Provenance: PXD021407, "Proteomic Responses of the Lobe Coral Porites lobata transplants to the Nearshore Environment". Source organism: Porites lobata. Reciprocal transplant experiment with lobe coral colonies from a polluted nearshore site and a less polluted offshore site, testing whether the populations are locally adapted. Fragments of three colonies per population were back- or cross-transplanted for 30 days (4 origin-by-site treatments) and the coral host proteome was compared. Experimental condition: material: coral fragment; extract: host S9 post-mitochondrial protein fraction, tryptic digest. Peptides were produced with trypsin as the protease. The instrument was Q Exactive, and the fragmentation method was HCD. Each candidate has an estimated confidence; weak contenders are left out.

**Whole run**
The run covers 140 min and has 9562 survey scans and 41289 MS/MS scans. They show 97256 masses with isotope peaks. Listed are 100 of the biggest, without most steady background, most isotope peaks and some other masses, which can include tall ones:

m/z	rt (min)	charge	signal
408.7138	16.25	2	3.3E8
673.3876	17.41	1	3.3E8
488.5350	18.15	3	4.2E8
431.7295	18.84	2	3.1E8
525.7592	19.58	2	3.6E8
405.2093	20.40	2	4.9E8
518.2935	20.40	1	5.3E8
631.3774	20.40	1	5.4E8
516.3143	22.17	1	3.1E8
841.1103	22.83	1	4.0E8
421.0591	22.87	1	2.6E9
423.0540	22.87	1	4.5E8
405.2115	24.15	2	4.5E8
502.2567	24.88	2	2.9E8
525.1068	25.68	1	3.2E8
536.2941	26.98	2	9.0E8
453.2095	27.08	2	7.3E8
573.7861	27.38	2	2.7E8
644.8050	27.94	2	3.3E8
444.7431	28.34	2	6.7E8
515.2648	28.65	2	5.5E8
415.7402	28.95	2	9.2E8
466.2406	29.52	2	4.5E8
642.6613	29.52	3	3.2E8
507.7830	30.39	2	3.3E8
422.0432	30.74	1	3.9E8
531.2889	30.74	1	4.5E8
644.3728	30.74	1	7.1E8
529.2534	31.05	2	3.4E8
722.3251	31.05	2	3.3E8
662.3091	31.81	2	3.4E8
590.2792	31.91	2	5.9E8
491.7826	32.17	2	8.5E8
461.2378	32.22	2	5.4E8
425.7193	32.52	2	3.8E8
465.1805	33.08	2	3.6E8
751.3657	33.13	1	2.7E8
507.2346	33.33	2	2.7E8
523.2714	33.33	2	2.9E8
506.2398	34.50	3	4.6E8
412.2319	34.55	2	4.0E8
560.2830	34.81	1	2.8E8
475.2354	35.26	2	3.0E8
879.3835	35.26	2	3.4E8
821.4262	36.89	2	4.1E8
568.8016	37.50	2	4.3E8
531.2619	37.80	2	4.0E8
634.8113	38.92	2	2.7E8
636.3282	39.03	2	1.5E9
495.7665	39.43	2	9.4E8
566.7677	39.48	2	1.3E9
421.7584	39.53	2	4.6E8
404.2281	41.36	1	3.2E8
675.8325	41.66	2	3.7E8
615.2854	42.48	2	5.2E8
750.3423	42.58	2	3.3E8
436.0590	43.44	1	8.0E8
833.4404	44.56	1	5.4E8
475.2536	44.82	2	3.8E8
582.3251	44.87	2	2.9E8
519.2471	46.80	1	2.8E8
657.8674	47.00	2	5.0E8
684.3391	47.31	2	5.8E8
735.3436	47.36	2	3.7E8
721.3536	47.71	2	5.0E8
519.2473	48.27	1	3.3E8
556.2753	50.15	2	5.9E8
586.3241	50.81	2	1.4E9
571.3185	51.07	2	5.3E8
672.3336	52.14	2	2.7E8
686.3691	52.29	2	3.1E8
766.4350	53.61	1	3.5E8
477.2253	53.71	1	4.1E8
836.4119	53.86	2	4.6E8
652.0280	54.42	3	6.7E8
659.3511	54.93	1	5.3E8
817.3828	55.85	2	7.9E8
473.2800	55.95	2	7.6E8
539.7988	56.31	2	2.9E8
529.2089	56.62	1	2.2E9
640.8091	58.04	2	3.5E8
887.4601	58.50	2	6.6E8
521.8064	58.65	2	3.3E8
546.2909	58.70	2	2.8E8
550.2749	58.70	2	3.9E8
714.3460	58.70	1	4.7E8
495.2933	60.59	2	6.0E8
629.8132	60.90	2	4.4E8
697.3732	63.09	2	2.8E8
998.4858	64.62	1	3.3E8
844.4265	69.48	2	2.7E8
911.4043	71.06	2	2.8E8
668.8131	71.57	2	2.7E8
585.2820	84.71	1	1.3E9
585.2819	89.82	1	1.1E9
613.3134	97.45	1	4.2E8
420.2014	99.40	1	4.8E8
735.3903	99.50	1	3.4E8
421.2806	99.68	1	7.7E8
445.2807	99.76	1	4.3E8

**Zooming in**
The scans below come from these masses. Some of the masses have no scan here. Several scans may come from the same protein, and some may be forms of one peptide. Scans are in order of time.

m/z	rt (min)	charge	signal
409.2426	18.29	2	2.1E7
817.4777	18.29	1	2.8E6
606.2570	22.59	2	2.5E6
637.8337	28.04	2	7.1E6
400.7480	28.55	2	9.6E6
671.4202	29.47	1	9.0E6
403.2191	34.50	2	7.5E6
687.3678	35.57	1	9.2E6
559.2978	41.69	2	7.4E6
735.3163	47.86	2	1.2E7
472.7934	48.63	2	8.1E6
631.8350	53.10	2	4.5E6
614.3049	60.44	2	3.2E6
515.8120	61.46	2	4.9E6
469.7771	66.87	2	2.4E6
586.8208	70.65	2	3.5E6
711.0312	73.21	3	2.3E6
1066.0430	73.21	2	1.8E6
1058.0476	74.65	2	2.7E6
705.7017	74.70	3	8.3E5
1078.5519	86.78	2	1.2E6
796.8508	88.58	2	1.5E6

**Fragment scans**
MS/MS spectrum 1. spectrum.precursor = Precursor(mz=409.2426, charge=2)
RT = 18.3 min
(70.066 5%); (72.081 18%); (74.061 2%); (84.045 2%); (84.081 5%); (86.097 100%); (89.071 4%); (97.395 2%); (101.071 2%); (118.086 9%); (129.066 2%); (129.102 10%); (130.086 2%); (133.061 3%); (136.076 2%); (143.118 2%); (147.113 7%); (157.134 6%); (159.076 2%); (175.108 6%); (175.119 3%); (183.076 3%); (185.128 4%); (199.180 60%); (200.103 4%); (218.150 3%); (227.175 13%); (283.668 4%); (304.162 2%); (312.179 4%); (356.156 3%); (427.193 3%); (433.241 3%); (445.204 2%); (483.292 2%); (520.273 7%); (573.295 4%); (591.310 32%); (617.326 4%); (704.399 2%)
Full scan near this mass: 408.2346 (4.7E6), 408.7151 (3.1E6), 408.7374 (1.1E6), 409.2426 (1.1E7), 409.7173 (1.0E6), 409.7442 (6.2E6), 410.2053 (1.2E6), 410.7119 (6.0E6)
Candidates, best first:
1. LIASGGTAK, probability 0.99
From: Bifunctional purine biosynthesis protein ATIC (PLOB_00023321, A0ABN8RPI5)
Fragment matches:
(70.066 5%) (?); (72.081 18%) (?); (74.061 2%) (immonium T); (84.045 2%) (?); (84.081 5%) (immonium K-17); (86.097 100%) (immonium L/I); (89.071 4%) (?); (97.395 2%) (?); (101.071 2%) (?); (118.086 9%) (?); (129.066 2%) (?); (129.102 10%) (y1-18); (130.086 2%) (y1-17); (133.061 3%) (?); (136.076 2%) (?); (143.118 2%) (?); (147.113 7%) (y1); (157.134 6%) (internal IA-28); (159.076 2%) (internal AS); (175.108 6%) (?); (175.119 3%) (?); (183.076 3%) (?); (185.128 4%) (internal IA); (199.180 60%) (a2); (200.103 4%) (?); (218.150 3%) (y2); (227.175 13%) (b2); (283.668 4%) (?); (304.162 2%) (?); (312.179 4%) (?); (356.156 3%) (?); (427.193 3%) (?); (433.241 3%) (y5); (445.204 2%) (?); (483.292 2%) (?); (520.273 7%) (y6); (573.295 4%) (y7-18); (591.310 32%) (y7); (617.326 4%) (?); (704.399 2%) (y8)

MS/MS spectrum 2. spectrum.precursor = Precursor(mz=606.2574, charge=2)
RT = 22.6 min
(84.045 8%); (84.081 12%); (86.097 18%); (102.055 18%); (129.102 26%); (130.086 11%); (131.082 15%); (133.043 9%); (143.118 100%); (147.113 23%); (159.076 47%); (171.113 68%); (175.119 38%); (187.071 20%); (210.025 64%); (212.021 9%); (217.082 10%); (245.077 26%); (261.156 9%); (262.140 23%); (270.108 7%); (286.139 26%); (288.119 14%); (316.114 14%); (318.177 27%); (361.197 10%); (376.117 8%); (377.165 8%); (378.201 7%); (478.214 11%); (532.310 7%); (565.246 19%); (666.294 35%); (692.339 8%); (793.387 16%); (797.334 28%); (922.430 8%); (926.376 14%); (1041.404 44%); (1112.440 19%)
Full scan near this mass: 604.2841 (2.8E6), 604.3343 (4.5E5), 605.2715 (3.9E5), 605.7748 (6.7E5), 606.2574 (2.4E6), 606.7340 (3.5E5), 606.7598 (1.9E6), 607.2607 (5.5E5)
Candidates, best first:
1. VADEMTSTDDK, probability 0.99
From: Bifunctional purine biosynthesis protein ATIC (PLOB_00023321, A0ABN8RPI5)
Fragment matches:
(84.045 8%) (immonium E-18); (84.081 12%) (immonium K-17); (86.097 18%) (?); (102.055 18%) (immonium E); (129.102 26%) (y1-18); (130.086 11%) (y1-17); (131.082 15%) (?); (133.043 9%) (?); (143.118 100%) (a2); (147.113 23%) (y1); (159.076 47%) (internal AD-28); (171.113 68%) (b2); (175.119 38%) (?); (187.071 20%) (internal AD); (210.025 64%) (?); (212.021 9%) (?); (217.082 10%) (internal TD); (245.077 26%) (internal DE); (261.156 9%) (?); (262.140 23%) (y2); (270.108 7%) (?); (286.139 26%) (b3); (288.119 14%) (?); (316.114 14%) (internal ADE); (318.177 27%) (?); (361.197 10%) (?); (376.117 8%) (internal DEM); (377.165 8%) (y3); (378.201 7%) (?); (478.214 11%) (y4); (532.310 7%) (?); (565.246 19%) (y5); (666.294 35%) (y6); (692.339 8%) (?); (793.387 16%) (?); (797.334 28%) (y7); (922.430 8%) (?); (926.376 14%) (y8); (1041.404 44%) (y9); (1112.440 19%) (y10)

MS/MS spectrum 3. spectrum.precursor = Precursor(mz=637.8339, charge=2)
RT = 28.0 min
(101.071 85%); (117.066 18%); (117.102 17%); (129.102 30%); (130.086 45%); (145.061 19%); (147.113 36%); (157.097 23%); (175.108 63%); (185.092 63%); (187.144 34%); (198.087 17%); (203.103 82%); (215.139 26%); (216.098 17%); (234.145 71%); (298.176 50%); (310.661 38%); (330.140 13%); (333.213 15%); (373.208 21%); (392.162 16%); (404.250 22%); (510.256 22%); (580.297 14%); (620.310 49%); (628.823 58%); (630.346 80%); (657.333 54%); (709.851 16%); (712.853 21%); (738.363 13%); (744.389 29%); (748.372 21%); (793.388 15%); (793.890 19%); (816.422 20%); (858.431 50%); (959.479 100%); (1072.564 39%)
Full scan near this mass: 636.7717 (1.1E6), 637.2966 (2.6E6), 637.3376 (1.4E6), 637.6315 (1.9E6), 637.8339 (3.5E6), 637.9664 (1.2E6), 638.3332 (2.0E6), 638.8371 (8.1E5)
Candidates, best first:
1. TTITNNPEAVSK, probability 0.99
From: ATP-grasp fold RimK-type domain-containing protein (PLOB_00044310, A0ABN8PLC3)
Fragment matches:
(101.071 85%) (?); (117.066 18%) (?); (117.102 17%) (?); (129.102 30%) (y1-18); (130.086 45%) (y1-17); (145.061 19%) (?); (147.113 36%) (y1); (157.097 23%) (?); (175.108 63%) (a2); (185.092 63%) (b2-18); (187.144 34%) (internal TI-28); (198.087 17%) (internal TN-18); (203.103 82%) (b2); (215.139 26%) (internal TI); (216.098 17%) (internal TN); (234.145 71%) (y2); (298.176 50%) (b3-18); (310.661 38%) (?); (330.140 13%) (internal TNN); (333.213 15%) (y3); (373.208 21%) (?); (392.162 16%) (?); (404.250 22%) (y4); (510.256 22%) (?); (580.297 14%) (?); (620.310 49%) (?); (628.823 58%) (precursor-18^2); (630.346 80%) (y6); (657.333 54%) (?); (709.851 16%) (?); (712.853 21%) (?); (738.363 13%) (?); (744.389 29%) (y7); (748.372 21%) (?); (793.388 15%) (?); (793.890 19%) (?); (816.422 20%) (?); (858.431 50%) (y8); (959.479 100%) (y9); (1072.564 39%) (y10)

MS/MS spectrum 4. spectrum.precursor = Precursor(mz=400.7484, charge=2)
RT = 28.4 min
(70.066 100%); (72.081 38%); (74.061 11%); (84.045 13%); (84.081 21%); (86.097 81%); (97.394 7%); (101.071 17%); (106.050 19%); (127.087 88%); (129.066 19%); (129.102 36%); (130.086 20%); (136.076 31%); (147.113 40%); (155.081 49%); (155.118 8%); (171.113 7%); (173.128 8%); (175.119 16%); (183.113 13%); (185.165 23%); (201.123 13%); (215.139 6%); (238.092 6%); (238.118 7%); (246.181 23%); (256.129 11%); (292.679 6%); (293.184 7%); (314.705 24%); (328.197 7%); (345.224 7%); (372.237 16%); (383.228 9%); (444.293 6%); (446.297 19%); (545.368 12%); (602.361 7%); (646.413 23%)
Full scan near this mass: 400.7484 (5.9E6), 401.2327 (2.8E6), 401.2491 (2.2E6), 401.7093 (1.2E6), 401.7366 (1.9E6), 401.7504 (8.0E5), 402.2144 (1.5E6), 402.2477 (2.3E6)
Candidates, best first:
1. GPTVTVVK, probability 0.99
From: Uncharacterized protein (PLOB_00029279, A0ABN8NVK4)
Fragment matches:
(70.066 100%) (immonium P); (72.081 38%) (immonium V); (74.061 11%) (immonium T); (84.045 13%) (?); (84.081 21%) (immonium K-17); (86.097 81%) (?); (97.394 7%) (?); (101.071 17%) (?); (106.050 19%) (?); (127.087 88%) (a2); (129.066 19%) (?); (129.102 36%) (y1-18); (130.086 20%) (y1-17); (136.076 31%) (?); (147.113 40%) (y1); (155.081 49%) (b2); (155.118 8%) (?); (171.113 7%) (?); (173.128 8%) (internal TV-28); (175.119 16%) (?); (183.113 13%) (internal TV-18); (185.165 23%) (?); (201.123 13%) (internal TV); (215.139 6%) (y4-17^2); (238.092 6%) (?); (238.118 7%) (b3-18); (246.181 23%) (y2); (256.129 11%) (b3); (292.679 6%) (?); (293.184 7%) (?); (314.705 24%) (y6-18^2); (328.197 7%) (?); (345.224 7%) (?); (372.237 16%) (y7^2); (383.228 9%) (?); (444.293 6%) (?); (446.297 19%) (y4); (545.368 12%) (y5); (602.361 7%) (?); (646.413 23%) (y6)

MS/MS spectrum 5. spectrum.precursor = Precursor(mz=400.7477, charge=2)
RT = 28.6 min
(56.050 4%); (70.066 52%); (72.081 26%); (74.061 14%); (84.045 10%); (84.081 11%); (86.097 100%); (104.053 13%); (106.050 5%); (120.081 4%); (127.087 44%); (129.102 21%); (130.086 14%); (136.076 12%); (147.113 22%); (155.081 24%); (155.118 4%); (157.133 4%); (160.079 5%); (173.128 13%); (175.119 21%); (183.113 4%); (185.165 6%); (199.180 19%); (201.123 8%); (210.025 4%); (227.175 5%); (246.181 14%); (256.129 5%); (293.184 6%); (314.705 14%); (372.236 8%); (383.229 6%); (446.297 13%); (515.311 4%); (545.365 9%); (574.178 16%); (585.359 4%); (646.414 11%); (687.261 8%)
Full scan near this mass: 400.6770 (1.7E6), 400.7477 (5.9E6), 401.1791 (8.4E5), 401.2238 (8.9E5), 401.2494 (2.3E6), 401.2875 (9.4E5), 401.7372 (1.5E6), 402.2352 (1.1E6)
The same precursor as scan 4 and at about the same time. The peaks in common include scan 4's b2, b3, y1, y2, y4, y5, y6 and y7^2.
Candidates, best first:
1. GPTVTVVK, probability 0.99
From: Uncharacterized protein (PLOB_00029279, A0ABN8NVK4)
Fragment matches:
(56.050 4%) (?); (70.066 52%) (immonium P); (72.081 26%) (immonium V); (74.061 14%) (immonium T); (84.045 10%) (?); (84.081 11%) (immonium K-17); (86.097 100%) (?); (104.053 13%) (?); (106.050 5%) (?); (120.081 4%) (?); (127.087 44%) (a2); (129.102 21%) (y1-18); (130.086 14%) (y1-17); (136.076 12%) (?); (147.113 22%) (y1); (155.081 24%) (b2); (155.118 4%) (?); (157.133 4%) (?); (160.079 5%) (?); (173.128 13%) (internal TV-28); (175.119 21%) (?); (183.113 4%) (internal TV-18); (185.165 6%) (?); (199.180 19%) (?); (201.123 8%) (internal TV); (210.025 4%) (?); (227.175 5%) (?); (246.181 14%) (y2); (256.129 5%) (b3); (293.184 6%) (?); (314.705 14%) (y6-18^2); (372.236 8%) (y7^2); (383.229 6%) (?); (446.297 13%) (y4); (515.311 4%) (?); (545.365 9%) (y5); (574.178 16%) (?); (585.359 4%) (?); (646.414 11%) (y6); (687.261 8%) (?)

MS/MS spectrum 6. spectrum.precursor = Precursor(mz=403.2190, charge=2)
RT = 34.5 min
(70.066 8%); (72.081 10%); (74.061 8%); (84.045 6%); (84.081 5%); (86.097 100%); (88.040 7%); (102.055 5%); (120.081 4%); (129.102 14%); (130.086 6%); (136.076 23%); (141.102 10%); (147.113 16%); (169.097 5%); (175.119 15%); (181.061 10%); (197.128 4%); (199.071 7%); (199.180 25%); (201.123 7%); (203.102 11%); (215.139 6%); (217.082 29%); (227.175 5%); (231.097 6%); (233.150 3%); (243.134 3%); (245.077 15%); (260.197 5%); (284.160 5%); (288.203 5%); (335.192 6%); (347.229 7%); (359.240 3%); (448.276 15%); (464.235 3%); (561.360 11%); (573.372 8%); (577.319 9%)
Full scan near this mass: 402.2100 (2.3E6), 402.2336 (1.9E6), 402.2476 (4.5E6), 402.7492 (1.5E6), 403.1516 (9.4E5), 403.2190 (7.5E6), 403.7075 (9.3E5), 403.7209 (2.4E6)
Candidates, best first:
1. DEILSTK, probability 0.65
From: Uncharacterized protein (PLOB_00025060, A0ABN8MRU8), if the peptide is right
Fragment matches:
(70.066 8%) (?); (72.081 10%) (?); (74.061 8%) (immonium T); (84.045 6%) (immonium E-18); (84.081 5%) (immonium K-17); (86.097 100%) (immonium L/I); (88.040 7%) (a1); (102.055 5%) (immonium E); (120.081 4%) (?); (129.102 14%) (y1-18); (130.086 6%) (y1-17); (136.076 23%) (?); (141.102 10%) (?); (147.113 16%) (y1); (169.097 5%) (?); (175.119 15%) (?); (181.061 10%) (?); (197.128 4%) (?); (199.071 7%) (?); (199.180 25%) (internal IL-28); (201.123 7%) (internal LS); (203.102 11%) (?); (215.139 6%) (internal EI-28); (217.082 29%) (a2); (227.175 5%) (internal IL); (231.097 6%) (?); (233.150 3%) (?); (243.134 3%) (internal EI); (245.077 15%) (b2); (260.197 5%) (?); (284.160 5%) (?); (288.203 5%) (?); (335.192 6%) (y3); (347.229 7%) (?); (359.240 3%) (?); (448.276 15%) (y4); (464.235 3%) (?); (561.360 11%) (y5); (573.372 8%) (?); (577.319 9%) (?)

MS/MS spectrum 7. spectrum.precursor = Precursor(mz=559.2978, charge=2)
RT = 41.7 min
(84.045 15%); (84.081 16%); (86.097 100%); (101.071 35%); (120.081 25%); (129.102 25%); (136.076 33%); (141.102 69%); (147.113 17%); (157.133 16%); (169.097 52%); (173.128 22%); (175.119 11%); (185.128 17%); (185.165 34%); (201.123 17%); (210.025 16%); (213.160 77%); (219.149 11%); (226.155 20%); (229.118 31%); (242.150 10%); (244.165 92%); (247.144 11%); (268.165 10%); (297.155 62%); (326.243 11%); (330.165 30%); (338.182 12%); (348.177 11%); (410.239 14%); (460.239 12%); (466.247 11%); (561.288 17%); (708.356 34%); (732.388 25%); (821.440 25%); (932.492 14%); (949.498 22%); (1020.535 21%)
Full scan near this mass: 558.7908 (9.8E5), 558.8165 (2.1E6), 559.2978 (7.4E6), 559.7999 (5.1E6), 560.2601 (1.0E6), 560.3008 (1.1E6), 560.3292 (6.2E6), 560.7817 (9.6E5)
Candidates, best first:
1. PAQLFTSEPK, probability 0.99
From: Bifunctional purine biosynthesis protein ATIC (PLOB_00023321, A0ABN8RPI5)
Fragment matches:
(84.045 15%) (immonium E-18); (84.081 16%) (immonium K-17); (86.097 100%) (immonium L/I); (101.071 35%) (immonium Q); (120.081 25%) (immonium F); (129.102 25%) (y1-18); (136.076 33%) (?); (141.102 69%) (a2); (147.113 17%) (y1); (157.133 16%) (?); (169.097 52%) (b2); (173.128 22%) (?); (175.119 11%) (?); (185.128 17%) (?); (185.165 34%) (?); (201.123 17%) (?); (210.025 16%) (?); (213.160 77%) (?); (219.149 11%) (?); (226.155 20%) (y2-18); (229.118 31%) (?); (242.150 10%) (internal QL); (244.165 92%) (y2); (247.144 11%) (?); (268.165 10%) (?); (297.155 62%) (b3); (326.243 11%) (?); (330.165 30%) (?); (338.182 12%) (?); (348.177 11%) (?); (410.239 14%) (b4); (460.239 12%) (y4); (466.247 11%) (y8-18^2); (561.288 17%) (y5); (708.356 34%) (y6); (732.388 25%) (?); (821.440 25%) (y7); (932.492 14%) (?); (949.498 22%) (y8); (1020.535 21%) (y9)

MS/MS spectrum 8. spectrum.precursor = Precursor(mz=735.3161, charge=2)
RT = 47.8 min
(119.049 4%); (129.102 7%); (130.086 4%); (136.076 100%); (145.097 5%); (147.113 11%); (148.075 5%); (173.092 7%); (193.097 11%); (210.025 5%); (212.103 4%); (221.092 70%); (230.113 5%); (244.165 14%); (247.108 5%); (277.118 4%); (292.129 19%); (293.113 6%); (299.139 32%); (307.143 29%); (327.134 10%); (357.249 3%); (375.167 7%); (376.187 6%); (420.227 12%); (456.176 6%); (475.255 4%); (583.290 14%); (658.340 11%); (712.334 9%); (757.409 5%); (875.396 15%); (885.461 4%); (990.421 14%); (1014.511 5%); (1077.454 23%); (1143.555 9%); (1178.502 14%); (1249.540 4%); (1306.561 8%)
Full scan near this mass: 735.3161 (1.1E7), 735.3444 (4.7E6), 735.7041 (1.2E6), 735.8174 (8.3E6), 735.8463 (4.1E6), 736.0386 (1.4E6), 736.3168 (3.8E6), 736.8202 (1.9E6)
Candidates, best first:
1. YGATSDYEYLC(cam)K, probability 0.75
Fragment matches:
(119.049 4%) (?); (129.102 7%) (y1-18); (130.086 4%) (y1-17); (136.076 100%) (immonium Y); (145.097 5%) (internal AT-28); (147.113 11%) (y1); (148.075 5%) (?); (173.092 7%) (internal AT); (193.097 11%) (a2); (210.025 5%) (?); (212.103 4%) (internal GAT-18); (221.092 70%) (b2); (230.113 5%) (internal GAT); (244.165 14%) (?); (247.108 5%) (?); (277.118 4%) (?); (292.129 19%) (b3); (293.113 6%) (internal YE); (299.139 32%) (?); (307.143 29%) (y2); (327.134 10%) (?); (357.249 3%) (?); (375.167 7%) (b4-18); (376.187 6%) (?); (420.227 12%) (y3); (456.176 6%) (internal YEY); (475.255 4%) (?); (583.290 14%) (y4); (658.340 11%) (?); (712.334 9%) (y5); (757.409 5%) (?); (875.396 15%) (y6); (885.461 4%) (?); (990.421 14%) (y7); (1014.511 5%) (?); (1077.454 23%) (y8); (1143.555 9%) (?); (1178.502 14%) (y9); (1249.540 4%) (y10); (1306.561 8%) (y11)

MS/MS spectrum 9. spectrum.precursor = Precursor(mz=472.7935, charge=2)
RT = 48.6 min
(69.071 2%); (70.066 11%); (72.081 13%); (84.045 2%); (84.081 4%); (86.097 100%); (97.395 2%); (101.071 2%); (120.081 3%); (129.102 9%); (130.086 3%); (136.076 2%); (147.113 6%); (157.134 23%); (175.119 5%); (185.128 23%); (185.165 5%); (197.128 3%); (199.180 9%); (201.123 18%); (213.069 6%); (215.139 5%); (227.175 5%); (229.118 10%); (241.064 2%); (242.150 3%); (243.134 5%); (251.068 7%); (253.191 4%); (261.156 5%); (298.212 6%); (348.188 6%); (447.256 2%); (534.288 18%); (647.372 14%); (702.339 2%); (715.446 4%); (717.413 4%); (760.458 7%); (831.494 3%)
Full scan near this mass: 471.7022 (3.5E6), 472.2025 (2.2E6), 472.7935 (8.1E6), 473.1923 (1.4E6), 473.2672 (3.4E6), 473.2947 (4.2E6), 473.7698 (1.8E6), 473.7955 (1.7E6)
Candidates, best first:
1. LAILSVSNK, probability 0.99
From: Bifunctional purine biosynthesis protein ATIC (PLOB_00023321, A0ABN8RPI5)
Fragment matches:
(69.071 2%) (?); (70.066 11%) (?); (72.081 13%) (immonium V); (84.045 2%) (?); (84.081 4%) (immonium K-17); (86.097 100%) (immonium L/I); (97.395 2%) (?); (101.071 2%) (?); (120.081 3%) (?); (129.102 9%) (y1-18); (130.086 3%) (y1-17); (136.076 2%) (?); (147.113 6%) (y1); (157.134 23%) (a2); (175.119 5%) (?); (185.128 23%) (b2); (185.165 5%) (?); (197.128 3%) (?); (199.180 9%) (internal IL-28); (201.123 18%) (internal LS); (213.069 6%) (?); (215.139 5%) (?); (227.175 5%) (internal IL); (229.118 10%) (?); (241.064 2%) (?); (242.150 3%) (?); (243.134 5%) (?); (251.068 7%) (?); (253.191 4%) (?); (261.156 5%) (y2); (298.212 6%) (b3); (348.188 6%) (y3); (447.256 2%) (y4); (534.288 18%) (y5); (647.372 14%) (y6); (702.339 2%) (?); (715.446 4%) (?); (717.413 4%) (?); (760.458 7%) (y7); (831.494 3%) (y8)

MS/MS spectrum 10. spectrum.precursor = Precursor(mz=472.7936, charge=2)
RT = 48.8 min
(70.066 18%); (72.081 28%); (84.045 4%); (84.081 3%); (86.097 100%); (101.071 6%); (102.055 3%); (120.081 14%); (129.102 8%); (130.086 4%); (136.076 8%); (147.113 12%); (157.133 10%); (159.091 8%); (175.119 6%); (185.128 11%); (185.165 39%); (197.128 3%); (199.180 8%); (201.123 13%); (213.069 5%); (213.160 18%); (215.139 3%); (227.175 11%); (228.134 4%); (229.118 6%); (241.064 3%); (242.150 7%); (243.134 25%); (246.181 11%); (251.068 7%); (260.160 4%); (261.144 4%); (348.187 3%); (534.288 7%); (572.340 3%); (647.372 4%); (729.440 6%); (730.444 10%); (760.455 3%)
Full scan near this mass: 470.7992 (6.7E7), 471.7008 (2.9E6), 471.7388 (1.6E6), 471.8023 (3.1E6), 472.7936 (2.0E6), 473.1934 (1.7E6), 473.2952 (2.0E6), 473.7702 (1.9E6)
Same precursor as scan 9 and at about the same time. The peaks in common include scan 9's b2, y1, y3, y5, y6 and y7.
Candidates, best first:
1. LAILSVSNK, probability 0.99
From: Bifunctional purine biosynthesis protein ATIC (PLOB_00023321, A0ABN8RPI5)
Fragment matches:
(70.066 18%) (?); (72.081 28%) (immonium V); (84.045 4%) (?); (84.081 3%) (immonium K-17); (86.097 100%) (immonium L/I); (101.071 6%) (?); (102.055 3%) (?); (120.081 14%) (?); (129.102 8%) (y1-18); (130.086 4%) (y1-17); (136.076 8%) (?); (147.113 12%) (y1); (157.133 10%) (a2); (159.091 8%) (?); (175.119 6%) (?); (185.128 11%) (b2); (185.165 39%) (?); (197.128 3%) (?); (199.180 8%) (internal IL-28); (201.123 13%) (internal LS); (213.069 5%) (?); (213.160 18%) (?); (215.139 3%) (?); (227.175 11%) (internal IL); (228.134 4%) (?); (229.118 6%) (?); (241.064 3%) (?); (242.150 7%) (?); (243.134 25%) (?); (246.181 11%) (?); (251.068 7%) (?); (260.160 4%) (?); (261.144 4%) (?); (348.187 3%) (y3); (534.288 7%) (y5); (572.340 3%) (?); (647.372 4%) (y6); (729.440 6%) (?); (730.444 10%) (?); (760.455 3%) (y7)

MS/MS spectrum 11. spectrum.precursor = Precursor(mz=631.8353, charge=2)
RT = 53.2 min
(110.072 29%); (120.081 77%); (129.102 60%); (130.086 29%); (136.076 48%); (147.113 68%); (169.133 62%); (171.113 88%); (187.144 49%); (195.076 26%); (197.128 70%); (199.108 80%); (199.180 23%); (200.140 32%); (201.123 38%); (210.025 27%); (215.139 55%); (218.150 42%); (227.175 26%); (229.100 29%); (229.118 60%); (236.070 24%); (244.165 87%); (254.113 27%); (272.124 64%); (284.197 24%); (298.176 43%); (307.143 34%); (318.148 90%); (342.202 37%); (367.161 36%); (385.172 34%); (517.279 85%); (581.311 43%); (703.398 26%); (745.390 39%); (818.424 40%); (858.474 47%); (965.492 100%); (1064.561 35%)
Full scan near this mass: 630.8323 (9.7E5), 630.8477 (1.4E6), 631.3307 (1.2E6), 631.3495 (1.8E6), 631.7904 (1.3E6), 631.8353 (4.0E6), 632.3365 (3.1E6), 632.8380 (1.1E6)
Candidates, best first:
1. TPVFDESGLVAK, probability 0.99
From: pyridoxal 5'-phosphate synthase (PLOB_00010445, A0ABN8QTH8)
Fragment matches:
(110.072 29%) (?); (120.081 77%) (immonium F); (129.102 60%) (y1-18); (130.086 29%) (y1-17); (136.076 48%) (?); (147.113 68%) (y1); (169.133 62%) (?); (171.113 88%) (a2); (187.144 49%) (?); (195.076 26%) (?); (197.128 70%) (?); (199.108 80%) (b2); (199.180 23%) (?); (200.140 32%) (y2-18); (201.123 38%) (y2-17); (210.025 27%) (?); (215.139 55%) (?); (218.150 42%) (y2); (227.175 26%) (?); (229.100 29%) (?); (229.118 60%) (?); (236.070 24%) (?); (244.165 87%) (?); (254.113 27%) (?); (272.124 64%) (?); (284.197 24%) (internal LVA); (298.176 43%) (b3); (307.143 34%) (?); (318.148 90%) (?); (342.202 37%) (?); (367.161 36%) (?); (385.172 34%) (?); (517.279 85%) (?); (581.311 43%) (y11^2); (703.398 26%) (y7); (745.390 39%) (?); (818.424 40%) (y8); (858.474 47%) (?); (965.492 100%) (y9); (1064.561 35%) (y10)

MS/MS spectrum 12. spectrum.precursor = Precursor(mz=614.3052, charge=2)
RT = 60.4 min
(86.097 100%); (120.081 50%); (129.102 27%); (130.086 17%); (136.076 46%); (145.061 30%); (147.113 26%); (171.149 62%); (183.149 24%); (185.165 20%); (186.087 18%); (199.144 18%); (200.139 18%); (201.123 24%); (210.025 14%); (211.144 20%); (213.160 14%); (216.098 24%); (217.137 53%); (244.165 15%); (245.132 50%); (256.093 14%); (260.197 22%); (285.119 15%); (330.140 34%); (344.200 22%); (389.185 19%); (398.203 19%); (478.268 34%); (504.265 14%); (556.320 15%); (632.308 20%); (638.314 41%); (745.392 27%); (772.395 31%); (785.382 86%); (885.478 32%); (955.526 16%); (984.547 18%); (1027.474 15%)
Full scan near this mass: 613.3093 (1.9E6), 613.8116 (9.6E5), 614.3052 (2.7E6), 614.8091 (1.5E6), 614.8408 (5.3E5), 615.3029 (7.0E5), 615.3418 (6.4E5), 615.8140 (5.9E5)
Candidates, best first:
1. SGANIFGGFTEK, probability 0.99
From: Uncharacterized protein (PLOB_00029279, A0ABN8NVK4)
Fragment matches:
(86.097 100%) (immonium L/I); (120.081 50%) (immonium F); (129.102 27%) (y1-18); (130.086 17%) (y1-17); (136.076 46%) (?); (145.061 30%) (b2); (147.113 26%) (y1); (171.149 62%) (?); (183.149 24%) (?); (185.165 20%) (?); (186.087 18%) (?); (199.144 18%) (?); (200.139 18%) (?); (201.123 24%) (?); (210.025 14%) (?); (211.144 20%) (?); (213.160 14%) (?); (216.098 24%) (b3); (217.137 53%) (?); (244.165 15%) (?); (245.132 50%) (?); (256.093 14%) (?); (260.197 22%) (?); (285.119 15%) (?); (330.140 34%) (b4); (344.200 22%) (?); (389.185 19%) (?); (398.203 19%) (?); (478.268 34%) (?); (504.265 14%) (?); (556.320 15%) (?); (632.308 20%) (?); (638.314 41%) (y6); (745.392 27%) (?); (772.395 31%) (?); (785.382 86%) (y7); (885.478 32%) (?); (955.526 16%) (?); (984.547 18%) (?); (1027.474 15%) (?)

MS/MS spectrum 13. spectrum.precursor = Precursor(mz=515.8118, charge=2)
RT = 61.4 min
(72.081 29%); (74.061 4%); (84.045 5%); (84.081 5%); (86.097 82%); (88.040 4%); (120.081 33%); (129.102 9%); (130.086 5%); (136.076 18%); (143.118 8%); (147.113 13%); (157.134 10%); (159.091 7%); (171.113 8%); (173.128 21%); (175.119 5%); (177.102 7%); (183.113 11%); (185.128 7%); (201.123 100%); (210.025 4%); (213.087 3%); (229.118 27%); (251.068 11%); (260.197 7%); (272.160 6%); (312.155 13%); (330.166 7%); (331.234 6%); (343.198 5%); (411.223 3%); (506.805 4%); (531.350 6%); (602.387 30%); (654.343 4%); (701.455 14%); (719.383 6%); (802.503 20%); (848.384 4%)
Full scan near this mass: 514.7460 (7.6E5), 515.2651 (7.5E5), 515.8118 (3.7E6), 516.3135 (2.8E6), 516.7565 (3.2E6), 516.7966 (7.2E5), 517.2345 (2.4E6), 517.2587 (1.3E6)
Candidates, best first:
1. DLTVASIALK, probability 0.99
From: Bifunctional purine biosynthesis protein ATIC (PLOB_00023321, A0ABN8RPI5)
Fragment matches:
(72.081 29%) (immonium V); (74.061 4%) (immonium T); (84.045 5%) (?); (84.081 5%) (immonium K-17); (86.097 82%) (immonium L/I); (88.040 4%) (a1); (120.081 33%) (?); (129.102 9%) (y1-18); (130.086 5%) (y1-17); (136.076 18%) (?); (143.118 8%) (internal VA-28); (147.113 13%) (y1); (157.134 10%) (internal IA-28); (159.091 7%) (?); (171.113 8%) (internal VA); (173.128 21%) (?); (175.119 5%) (?); (177.102 7%) (?); (183.113 11%) (?); (185.128 7%) (internal IA); (201.123 100%) (a2); (210.025 4%) (?); (213.087 3%) (?); (229.118 27%) (b2); (251.068 11%) (?); (260.197 7%) (y2); (272.160 6%) (internal TVA); (312.155 13%) (b3-18); (330.166 7%) (b3); (331.234 6%) (y3); (343.198 5%) (internal ASIA); (411.223 3%) (b4-18); (506.805 4%) (precursor-18^2); (531.350 6%) (y5); (602.387 30%) (y6); (654.343 4%) (?); (701.455 14%) (y7); (719.383 6%) (?); (802.503 20%) (y8); (848.384 4%) (?)

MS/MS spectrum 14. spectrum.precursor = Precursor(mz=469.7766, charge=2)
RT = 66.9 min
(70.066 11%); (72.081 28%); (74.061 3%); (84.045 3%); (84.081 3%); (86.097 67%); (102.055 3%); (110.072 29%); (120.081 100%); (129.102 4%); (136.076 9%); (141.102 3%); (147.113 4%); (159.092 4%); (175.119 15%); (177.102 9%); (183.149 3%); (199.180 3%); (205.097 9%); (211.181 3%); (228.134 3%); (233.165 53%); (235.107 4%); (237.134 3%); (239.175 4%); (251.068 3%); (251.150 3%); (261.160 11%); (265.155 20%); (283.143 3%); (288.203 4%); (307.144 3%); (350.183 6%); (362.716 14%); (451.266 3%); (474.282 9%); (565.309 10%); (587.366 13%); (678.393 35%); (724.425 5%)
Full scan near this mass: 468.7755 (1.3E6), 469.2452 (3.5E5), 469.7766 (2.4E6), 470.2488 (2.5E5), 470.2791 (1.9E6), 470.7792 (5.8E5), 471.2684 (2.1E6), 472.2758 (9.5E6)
Candidates, best first:
1. FILNYLR, probability 0.75
From: a variant or close relative of Uncharacterized protein (PLOB_00029279, A0ABN8NVK4), if the peptide is right
Fragment matches:
(70.066 11%) (?); (72.081 28%) (?); (74.061 3%) (?); (84.045 3%) (?); (84.081 3%) (?); (86.097 67%) (immonium L/I); (102.055 3%) (?); (110.072 29%) (?); (120.081 100%) (immonium F); (129.102 4%) (?); (136.076 9%) (immonium Y); (141.102 3%) (?); (147.113 4%) (?); (159.092 4%) (?); (175.119 15%) (y1); (177.102 9%) (?); (183.149 3%) (?); (199.180 3%) (?); (205.097 9%) (?); (211.181 3%) (?); (228.134 3%) (internal LN); (233.165 53%) (a2); (235.107 4%) (?); (237.134 3%) (?); (239.175 4%) (?); (251.068 3%) (?); (251.150 3%) (?); (261.160 11%) (b2); (265.155 20%) (?); (283.143 3%) (?); (288.203 4%) (y2); (307.144 3%) (?); (350.183 6%) (?); (362.716 14%) (?); (451.266 3%) (y3); (474.282 9%) (?); (565.309 10%) (y4); (587.366 13%) (?); (678.393 35%) (y5); (724.425 5%) (?)

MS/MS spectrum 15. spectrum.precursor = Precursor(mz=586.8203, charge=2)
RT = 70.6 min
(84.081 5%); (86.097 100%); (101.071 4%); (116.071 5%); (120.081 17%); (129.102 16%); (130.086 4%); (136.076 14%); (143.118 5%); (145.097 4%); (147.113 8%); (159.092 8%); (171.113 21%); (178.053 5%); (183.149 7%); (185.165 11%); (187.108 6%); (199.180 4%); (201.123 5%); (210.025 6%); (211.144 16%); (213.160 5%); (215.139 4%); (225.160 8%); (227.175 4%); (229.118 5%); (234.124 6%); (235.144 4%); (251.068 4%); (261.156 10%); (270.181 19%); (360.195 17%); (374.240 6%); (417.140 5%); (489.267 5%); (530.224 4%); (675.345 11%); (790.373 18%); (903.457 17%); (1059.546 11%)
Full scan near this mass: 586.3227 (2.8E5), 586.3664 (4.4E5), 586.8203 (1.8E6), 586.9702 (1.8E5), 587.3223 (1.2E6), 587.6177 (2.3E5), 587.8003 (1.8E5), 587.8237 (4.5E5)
Candidates, best first:
1. IGVLDWDLNK, probability 0.99
From: ATP-grasp fold RimK-type domain-containing protein (PLOB_00044310, A0ABN8PLC3)
Fragment matches:
(84.081 5%) (immonium K-17); (86.097 100%) (immonium L/I); (101.071 4%) (?); (116.071 5%) (?); (120.081 17%) (?); (129.102 16%) (y1-18); (130.086 4%) (y1-17); (136.076 14%) (?); (143.118 5%) (a2); (145.097 4%) (?); (147.113 8%) (y1); (159.092 8%) (immonium W); (171.113 21%) (b2); (178.053 5%) (?); (183.149 7%) (?); (185.165 11%) (internal VL-28); (187.108 6%) (?); (199.180 4%) (?); (201.123 5%) (internal LD-28); (210.025 6%) (?); (211.144 16%) (?); (213.160 5%) (internal VL); (215.139 4%) (?); (225.160 8%) (?); (227.175 4%) (?); (229.118 5%) (internal LD); (234.124 6%) (?); (235.144 4%) (?); (251.068 4%) (?); (261.156 10%) (y2); (270.181 19%) (b3); (360.195 17%) (?); (374.240 6%) (y3); (417.140 5%) (internal DWD); (489.267 5%) (y4); (530.224 4%) (internal LDWD); (675.345 11%) (y5); (790.373 18%) (y6); (903.457 17%) (y7); (1059.546 11%) (y9)

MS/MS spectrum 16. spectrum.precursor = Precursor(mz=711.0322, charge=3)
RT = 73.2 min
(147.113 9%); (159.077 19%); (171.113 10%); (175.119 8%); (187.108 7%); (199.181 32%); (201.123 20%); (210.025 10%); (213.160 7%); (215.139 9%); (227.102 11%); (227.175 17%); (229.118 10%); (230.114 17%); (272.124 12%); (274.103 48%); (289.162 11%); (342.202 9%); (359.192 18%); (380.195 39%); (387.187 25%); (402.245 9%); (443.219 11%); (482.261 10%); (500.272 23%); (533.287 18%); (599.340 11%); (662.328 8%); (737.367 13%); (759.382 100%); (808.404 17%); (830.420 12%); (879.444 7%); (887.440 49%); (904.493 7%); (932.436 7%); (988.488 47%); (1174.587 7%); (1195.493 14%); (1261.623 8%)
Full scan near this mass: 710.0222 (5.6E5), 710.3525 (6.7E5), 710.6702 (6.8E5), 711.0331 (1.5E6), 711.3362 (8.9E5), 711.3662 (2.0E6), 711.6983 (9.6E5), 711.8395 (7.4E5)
Candidates, best first:
1. SADILVGDVSSVTGAPEMLGGR, probability 0.99
From: Bifunctional purine biosynthesis protein ATIC (PLOB_00023321, A0ABN8RPI5)
Fragment matches:
(147.113 9%) (?); (159.077 19%) (b2); (171.113 10%) (internal LG); (175.119 8%) (y1); (187.108 7%) (internal VS); (199.181 32%) (internal IL-28); (201.123 20%) (internal VT); (210.025 10%) (?); (213.160 7%) (internal LV); (215.139 9%) (?); (227.102 11%) (internal PE); (227.175 17%) (internal IL); (229.118 10%) (internal DI); (230.114 17%) (internal TGA); (272.124 12%) (internal VGD); (274.103 48%) (b3); (289.162 11%) (y3); (342.202 9%) (internal DIL); (359.192 18%) (a4); (380.195 39%) (y7^2); (387.187 25%) (b4); (402.245 9%) (y4); (443.219 11%) (?); (482.261 10%) (b5-18); (500.272 23%) (b5); (533.287 18%) (y5); (599.340 11%) (b6); (662.328 8%) (y6); (737.367 13%) (?); (759.382 100%) (y7); (808.404 17%) (?); (830.420 12%) (y8); (879.444 7%) (?); (887.440 49%) (y9); (904.493 7%) (?); (932.436 7%) (?); (988.488 47%) (y10); (1174.587 7%) (y12); (1195.493 14%) (?); (1261.623 8%) (y13)

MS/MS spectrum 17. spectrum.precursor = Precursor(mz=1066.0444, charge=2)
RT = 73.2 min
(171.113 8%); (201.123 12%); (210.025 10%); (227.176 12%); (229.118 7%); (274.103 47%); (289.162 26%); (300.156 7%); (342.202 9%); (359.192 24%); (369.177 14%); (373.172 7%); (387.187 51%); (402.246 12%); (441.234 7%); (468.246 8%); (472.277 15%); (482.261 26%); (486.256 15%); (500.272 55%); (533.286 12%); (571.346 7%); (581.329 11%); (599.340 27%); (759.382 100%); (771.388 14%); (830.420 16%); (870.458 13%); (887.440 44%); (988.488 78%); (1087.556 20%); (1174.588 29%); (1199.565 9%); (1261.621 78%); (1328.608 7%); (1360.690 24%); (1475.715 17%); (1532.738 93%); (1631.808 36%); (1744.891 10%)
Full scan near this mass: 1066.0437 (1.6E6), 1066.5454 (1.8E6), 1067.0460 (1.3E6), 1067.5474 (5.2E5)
The same neutral mass as scan 16, in a different charge state and at about the same time. Recurring here: that scan's y4, y5, y7, y8, y9, y10, y12 and y13.
Candidates, best first:
1. SADILVGDVSSVTGAPEMLGGR, probability 0.99
From: Bifunctional purine biosynthesis protein ATIC (PLOB_00023321, A0ABN8RPI5)
Fragment matches:
(171.113 8%) (internal LG); (201.123 12%) (internal VT); (210.025 10%) (?); (227.176 12%) (internal IL); (229.118 7%) (internal DI); (274.103 47%) (b3); (289.162 26%) (y3); (300.156 7%) (internal ADI); (342.202 9%) (internal DIL); (359.192 24%) (a4); (369.177 14%) (b4-18); (373.172 7%) (?); (387.187 51%) (b4); (402.246 12%) (y4); (441.234 7%) (?); (468.246 8%) (?); (472.277 15%) (a5); (482.261 26%) (b5-18); (486.256 15%) (?); (500.272 55%) (b5); (533.286 12%) (y5); (571.346 7%) (a6); (581.329 11%) (b6-18); (599.340 27%) (b6); (759.382 100%) (y7); (771.388 14%) (b8); (830.420 16%) (y8); (870.458 13%) (b9); (887.440 44%) (y9); (988.488 78%) (y10); (1087.556 20%) (y11); (1174.588 29%) (y12); (1199.565 9%) (?); (1261.621 78%) (y13); (1328.608 7%) (?); (1360.690 24%) (y14); (1475.715 17%) (y15); (1532.738 93%) (y16); (1631.808 36%) (y17); (1744.891 10%) (y18)

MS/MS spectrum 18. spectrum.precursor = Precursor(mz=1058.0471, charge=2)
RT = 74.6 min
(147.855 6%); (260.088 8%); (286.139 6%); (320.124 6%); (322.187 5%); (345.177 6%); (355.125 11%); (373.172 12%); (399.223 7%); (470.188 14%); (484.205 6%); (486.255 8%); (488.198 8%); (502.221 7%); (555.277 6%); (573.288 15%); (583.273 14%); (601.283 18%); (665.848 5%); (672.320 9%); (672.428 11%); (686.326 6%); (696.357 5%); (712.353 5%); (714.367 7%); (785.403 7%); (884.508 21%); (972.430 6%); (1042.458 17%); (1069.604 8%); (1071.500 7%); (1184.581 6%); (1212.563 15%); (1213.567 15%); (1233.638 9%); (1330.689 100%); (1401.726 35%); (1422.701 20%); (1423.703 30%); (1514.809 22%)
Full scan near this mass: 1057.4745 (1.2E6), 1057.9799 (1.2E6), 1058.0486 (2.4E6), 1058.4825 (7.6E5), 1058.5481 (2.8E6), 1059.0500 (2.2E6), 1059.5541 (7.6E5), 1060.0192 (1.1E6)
Candidates, best first:
1. EVSDGIIAPGYEPDALEVLK, probability 0.90
From: Bifunctional purine biosynthesis protein ATIC (PLOB_00023321, A0ABN8RPI5)
Fragment matches:
(147.855 6%) (?); (260.088 8%) (internal SDG); (286.139 6%) (internal DGI); (320.124 6%) (?); (322.187 5%) (?); (345.177 6%) (?); (355.125 11%) (?); (373.172 12%) (internal SDGI); (399.223 7%) (internal DGII); (470.188 14%) (b5-18); (484.205 6%) (?); (486.255 8%) (?); (488.198 8%) (b5); (502.221 7%) (?); (555.277 6%) (?); (573.288 15%) (a6); (583.273 14%) (b6-18); (601.283 18%) (b6); (665.848 5%) (y12^2); (672.320 9%) (?); (672.428 11%) (y6); (686.326 6%) (?); (696.357 5%) (b7-18); (712.353 5%) (?); (714.367 7%) (b7); (785.403 7%) (b8); (884.508 21%) (y8); (972.430 6%) (?); (1042.458 17%) (?); (1069.604 8%) (?); (1071.500 7%) (?); (1184.581 6%) (?); (1212.563 15%) (?); (1213.567 15%) (b12-18); (1233.638 9%) (y11); (1330.689 100%) (y12); (1401.726 35%) (y13); (1422.701 20%) (?); (1423.703 30%) (?); (1514.809 22%) (y14)

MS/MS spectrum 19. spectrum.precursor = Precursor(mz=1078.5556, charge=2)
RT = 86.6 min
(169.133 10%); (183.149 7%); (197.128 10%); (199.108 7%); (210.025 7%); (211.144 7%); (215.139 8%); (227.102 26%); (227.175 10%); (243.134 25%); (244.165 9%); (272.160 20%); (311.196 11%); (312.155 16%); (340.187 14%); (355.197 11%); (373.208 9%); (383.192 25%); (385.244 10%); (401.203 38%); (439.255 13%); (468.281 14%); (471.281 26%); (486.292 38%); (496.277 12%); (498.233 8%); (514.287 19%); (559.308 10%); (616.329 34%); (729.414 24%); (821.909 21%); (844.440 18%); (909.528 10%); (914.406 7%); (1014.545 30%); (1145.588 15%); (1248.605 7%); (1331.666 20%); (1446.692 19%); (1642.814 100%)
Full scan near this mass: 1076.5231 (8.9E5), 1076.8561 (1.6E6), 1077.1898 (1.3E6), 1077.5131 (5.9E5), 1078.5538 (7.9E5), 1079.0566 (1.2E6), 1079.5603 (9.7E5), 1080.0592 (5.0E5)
Candidates, best first: unassigned

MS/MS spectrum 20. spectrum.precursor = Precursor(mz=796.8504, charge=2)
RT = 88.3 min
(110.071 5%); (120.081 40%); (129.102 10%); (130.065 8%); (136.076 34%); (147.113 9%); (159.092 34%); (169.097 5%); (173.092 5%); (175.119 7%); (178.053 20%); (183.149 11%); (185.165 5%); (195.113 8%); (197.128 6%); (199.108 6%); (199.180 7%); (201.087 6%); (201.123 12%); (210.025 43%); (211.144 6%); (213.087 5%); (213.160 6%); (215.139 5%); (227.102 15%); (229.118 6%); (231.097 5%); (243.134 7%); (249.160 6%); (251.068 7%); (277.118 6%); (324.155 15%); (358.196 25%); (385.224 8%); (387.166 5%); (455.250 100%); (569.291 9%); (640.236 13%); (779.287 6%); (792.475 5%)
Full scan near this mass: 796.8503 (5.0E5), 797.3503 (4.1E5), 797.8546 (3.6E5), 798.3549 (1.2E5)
Candidates, best first:
1. EAWTEMFENPPEL, probability 0.80
From: Bifunctional purine biosynthesis protein ATIC (PLOB_00023321, A0ABN8RPI5), if the peptide is right
Fragment matches:
(110.071 5%) (?); (120.081 40%) (immonium F); (129.102 10%) (?); (130.065 8%) (?); (136.076 34%) (?); (147.113 9%) (?); (159.092 34%) (immonium W); (169.097 5%) (?); (173.092 5%) (a2); (175.119 7%) (?); (178.053 20%) (?); (183.149 11%) (?); (185.165 5%) (?); (195.113 8%) (internal PP); (197.128 6%) (?); (199.108 6%) (internal PE-28); (199.180 7%) (?); (201.087 6%) (b2); (201.123 12%) (?); (210.025 43%) (?); (211.144 6%) (?); (213.087 5%) (internal TE-18); (213.160 6%) (?); (215.139 5%) (?); (227.102 15%) (internal PE); (229.118 6%) (?); (231.097 5%) (internal TE); (243.134 7%) (y2-18); (249.160 6%) (?); (251.068 7%) (?); (277.118 6%) (internal FE); (324.155 15%) (internal PPE); (358.196 25%) (y3); (385.224 8%) (?); (387.166 5%) (b3); (455.250 100%) (y4); (569.291 9%) (y5); (640.236 13%) (?); (779.287 6%) (?); (792.475 5%) (?)

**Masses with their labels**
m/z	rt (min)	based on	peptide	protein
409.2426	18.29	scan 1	LIASGGTAK	Bifunctional purine biosynthesis protein ATIC (A0ABN8RPI5)
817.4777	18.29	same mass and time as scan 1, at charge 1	LIASGGTAK	Bifunctional purine biosynthesis protein ATIC (A0ABN8RPI5)
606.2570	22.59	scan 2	VADEMTSTDDK	Bifunctional purine biosynthesis protein ATIC (A0ABN8RPI5)
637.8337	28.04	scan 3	TTITNNPEAVSK	ATP-grasp fold RimK-type domain-containing protein (A0ABN8PLC3)
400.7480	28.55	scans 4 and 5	GPTVTVVK	Uncharacterized protein (A0ABN8NVK4)
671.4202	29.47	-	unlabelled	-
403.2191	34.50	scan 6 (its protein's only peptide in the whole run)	DEILSTK (uncertain)	Uncharacterized protein (A0ABN8MRU8), if the peptide is right (rests on one peptide)
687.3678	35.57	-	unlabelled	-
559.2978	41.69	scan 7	PAQLFTSEPK	Bifunctional purine biosynthesis protein ATIC (A0ABN8RPI5)
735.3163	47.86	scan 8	YGATSDYEYLC(cam)K (uncertain)	-
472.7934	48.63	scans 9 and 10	LAILSVSNK	Bifunctional purine biosynthesis protein ATIC (A0ABN8RPI5)
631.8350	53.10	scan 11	TPVFDESGLVAK	pyridoxal 5'-phosphate synthase (A0ABN8QTH8)
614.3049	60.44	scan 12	SGANIFGGFTEK	Uncharacterized protein (A0ABN8NVK4)
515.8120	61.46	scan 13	DLTVASIALK	Bifunctional purine biosynthesis protein ATIC (A0ABN8RPI5)
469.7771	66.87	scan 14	FILNYLR (uncertain)	a variant or close relative of Uncharacterized protein (A0ABN8NVK4), if the peptide is right
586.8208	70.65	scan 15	IGVLDWDLNK	ATP-grasp fold RimK-type domain-containing protein (A0ABN8PLC3)
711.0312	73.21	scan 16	SADILVGDVSSVTGAPEMLGGR	Bifunctional purine biosynthesis protein ATIC (A0ABN8RPI5)
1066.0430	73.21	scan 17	SADILVGDVSSVTGAPEMLGGR	Bifunctional purine biosynthesis protein ATIC (A0ABN8RPI5)
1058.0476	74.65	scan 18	EVSDGIIAPGYEPDALEVLK	Bifunctional purine biosynthesis protein ATIC (A0ABN8RPI5)
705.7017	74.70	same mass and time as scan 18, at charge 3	EVSDGIIAPGYEPDALEVLK	Bifunctional purine biosynthesis protein ATIC (A0ABN8RPI5)
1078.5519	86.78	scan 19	unlabelled	-
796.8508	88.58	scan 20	EAWTEMFENPPEL (uncertain)	Bifunctional purine biosynthesis protein ATIC (A0ABN8RPI5), if the peptide is right

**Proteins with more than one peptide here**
- Scans 1, 2, 7, 9, 10, 13, 16, 17 and 18: 7 peptides of Bifunctional purine biosynthesis protein ATIC (PLOB_00023321, A0ABN8RPI5). These scans cover residues 9-17, 34-42, 46-67, 157-167, 219-228, 339-358 and 420-429 of its 595 residues. Scan 20 may belong here too.
- Scans 3 and 15: 2 peptides of ATP-grasp fold RimK-type domain-containing protein (PLOB_00044310, A0ABN8PLC3). These scans cover residues 8-17 and 157-168 of its 337 residues.
- Scans 4, 5 and 12: 2 peptides of Uncharacterized protein (PLOB_00029279, A0ABN8NVK4). These scans cover residues 215-234 of its 343 residues. Scan 14 may belong here too.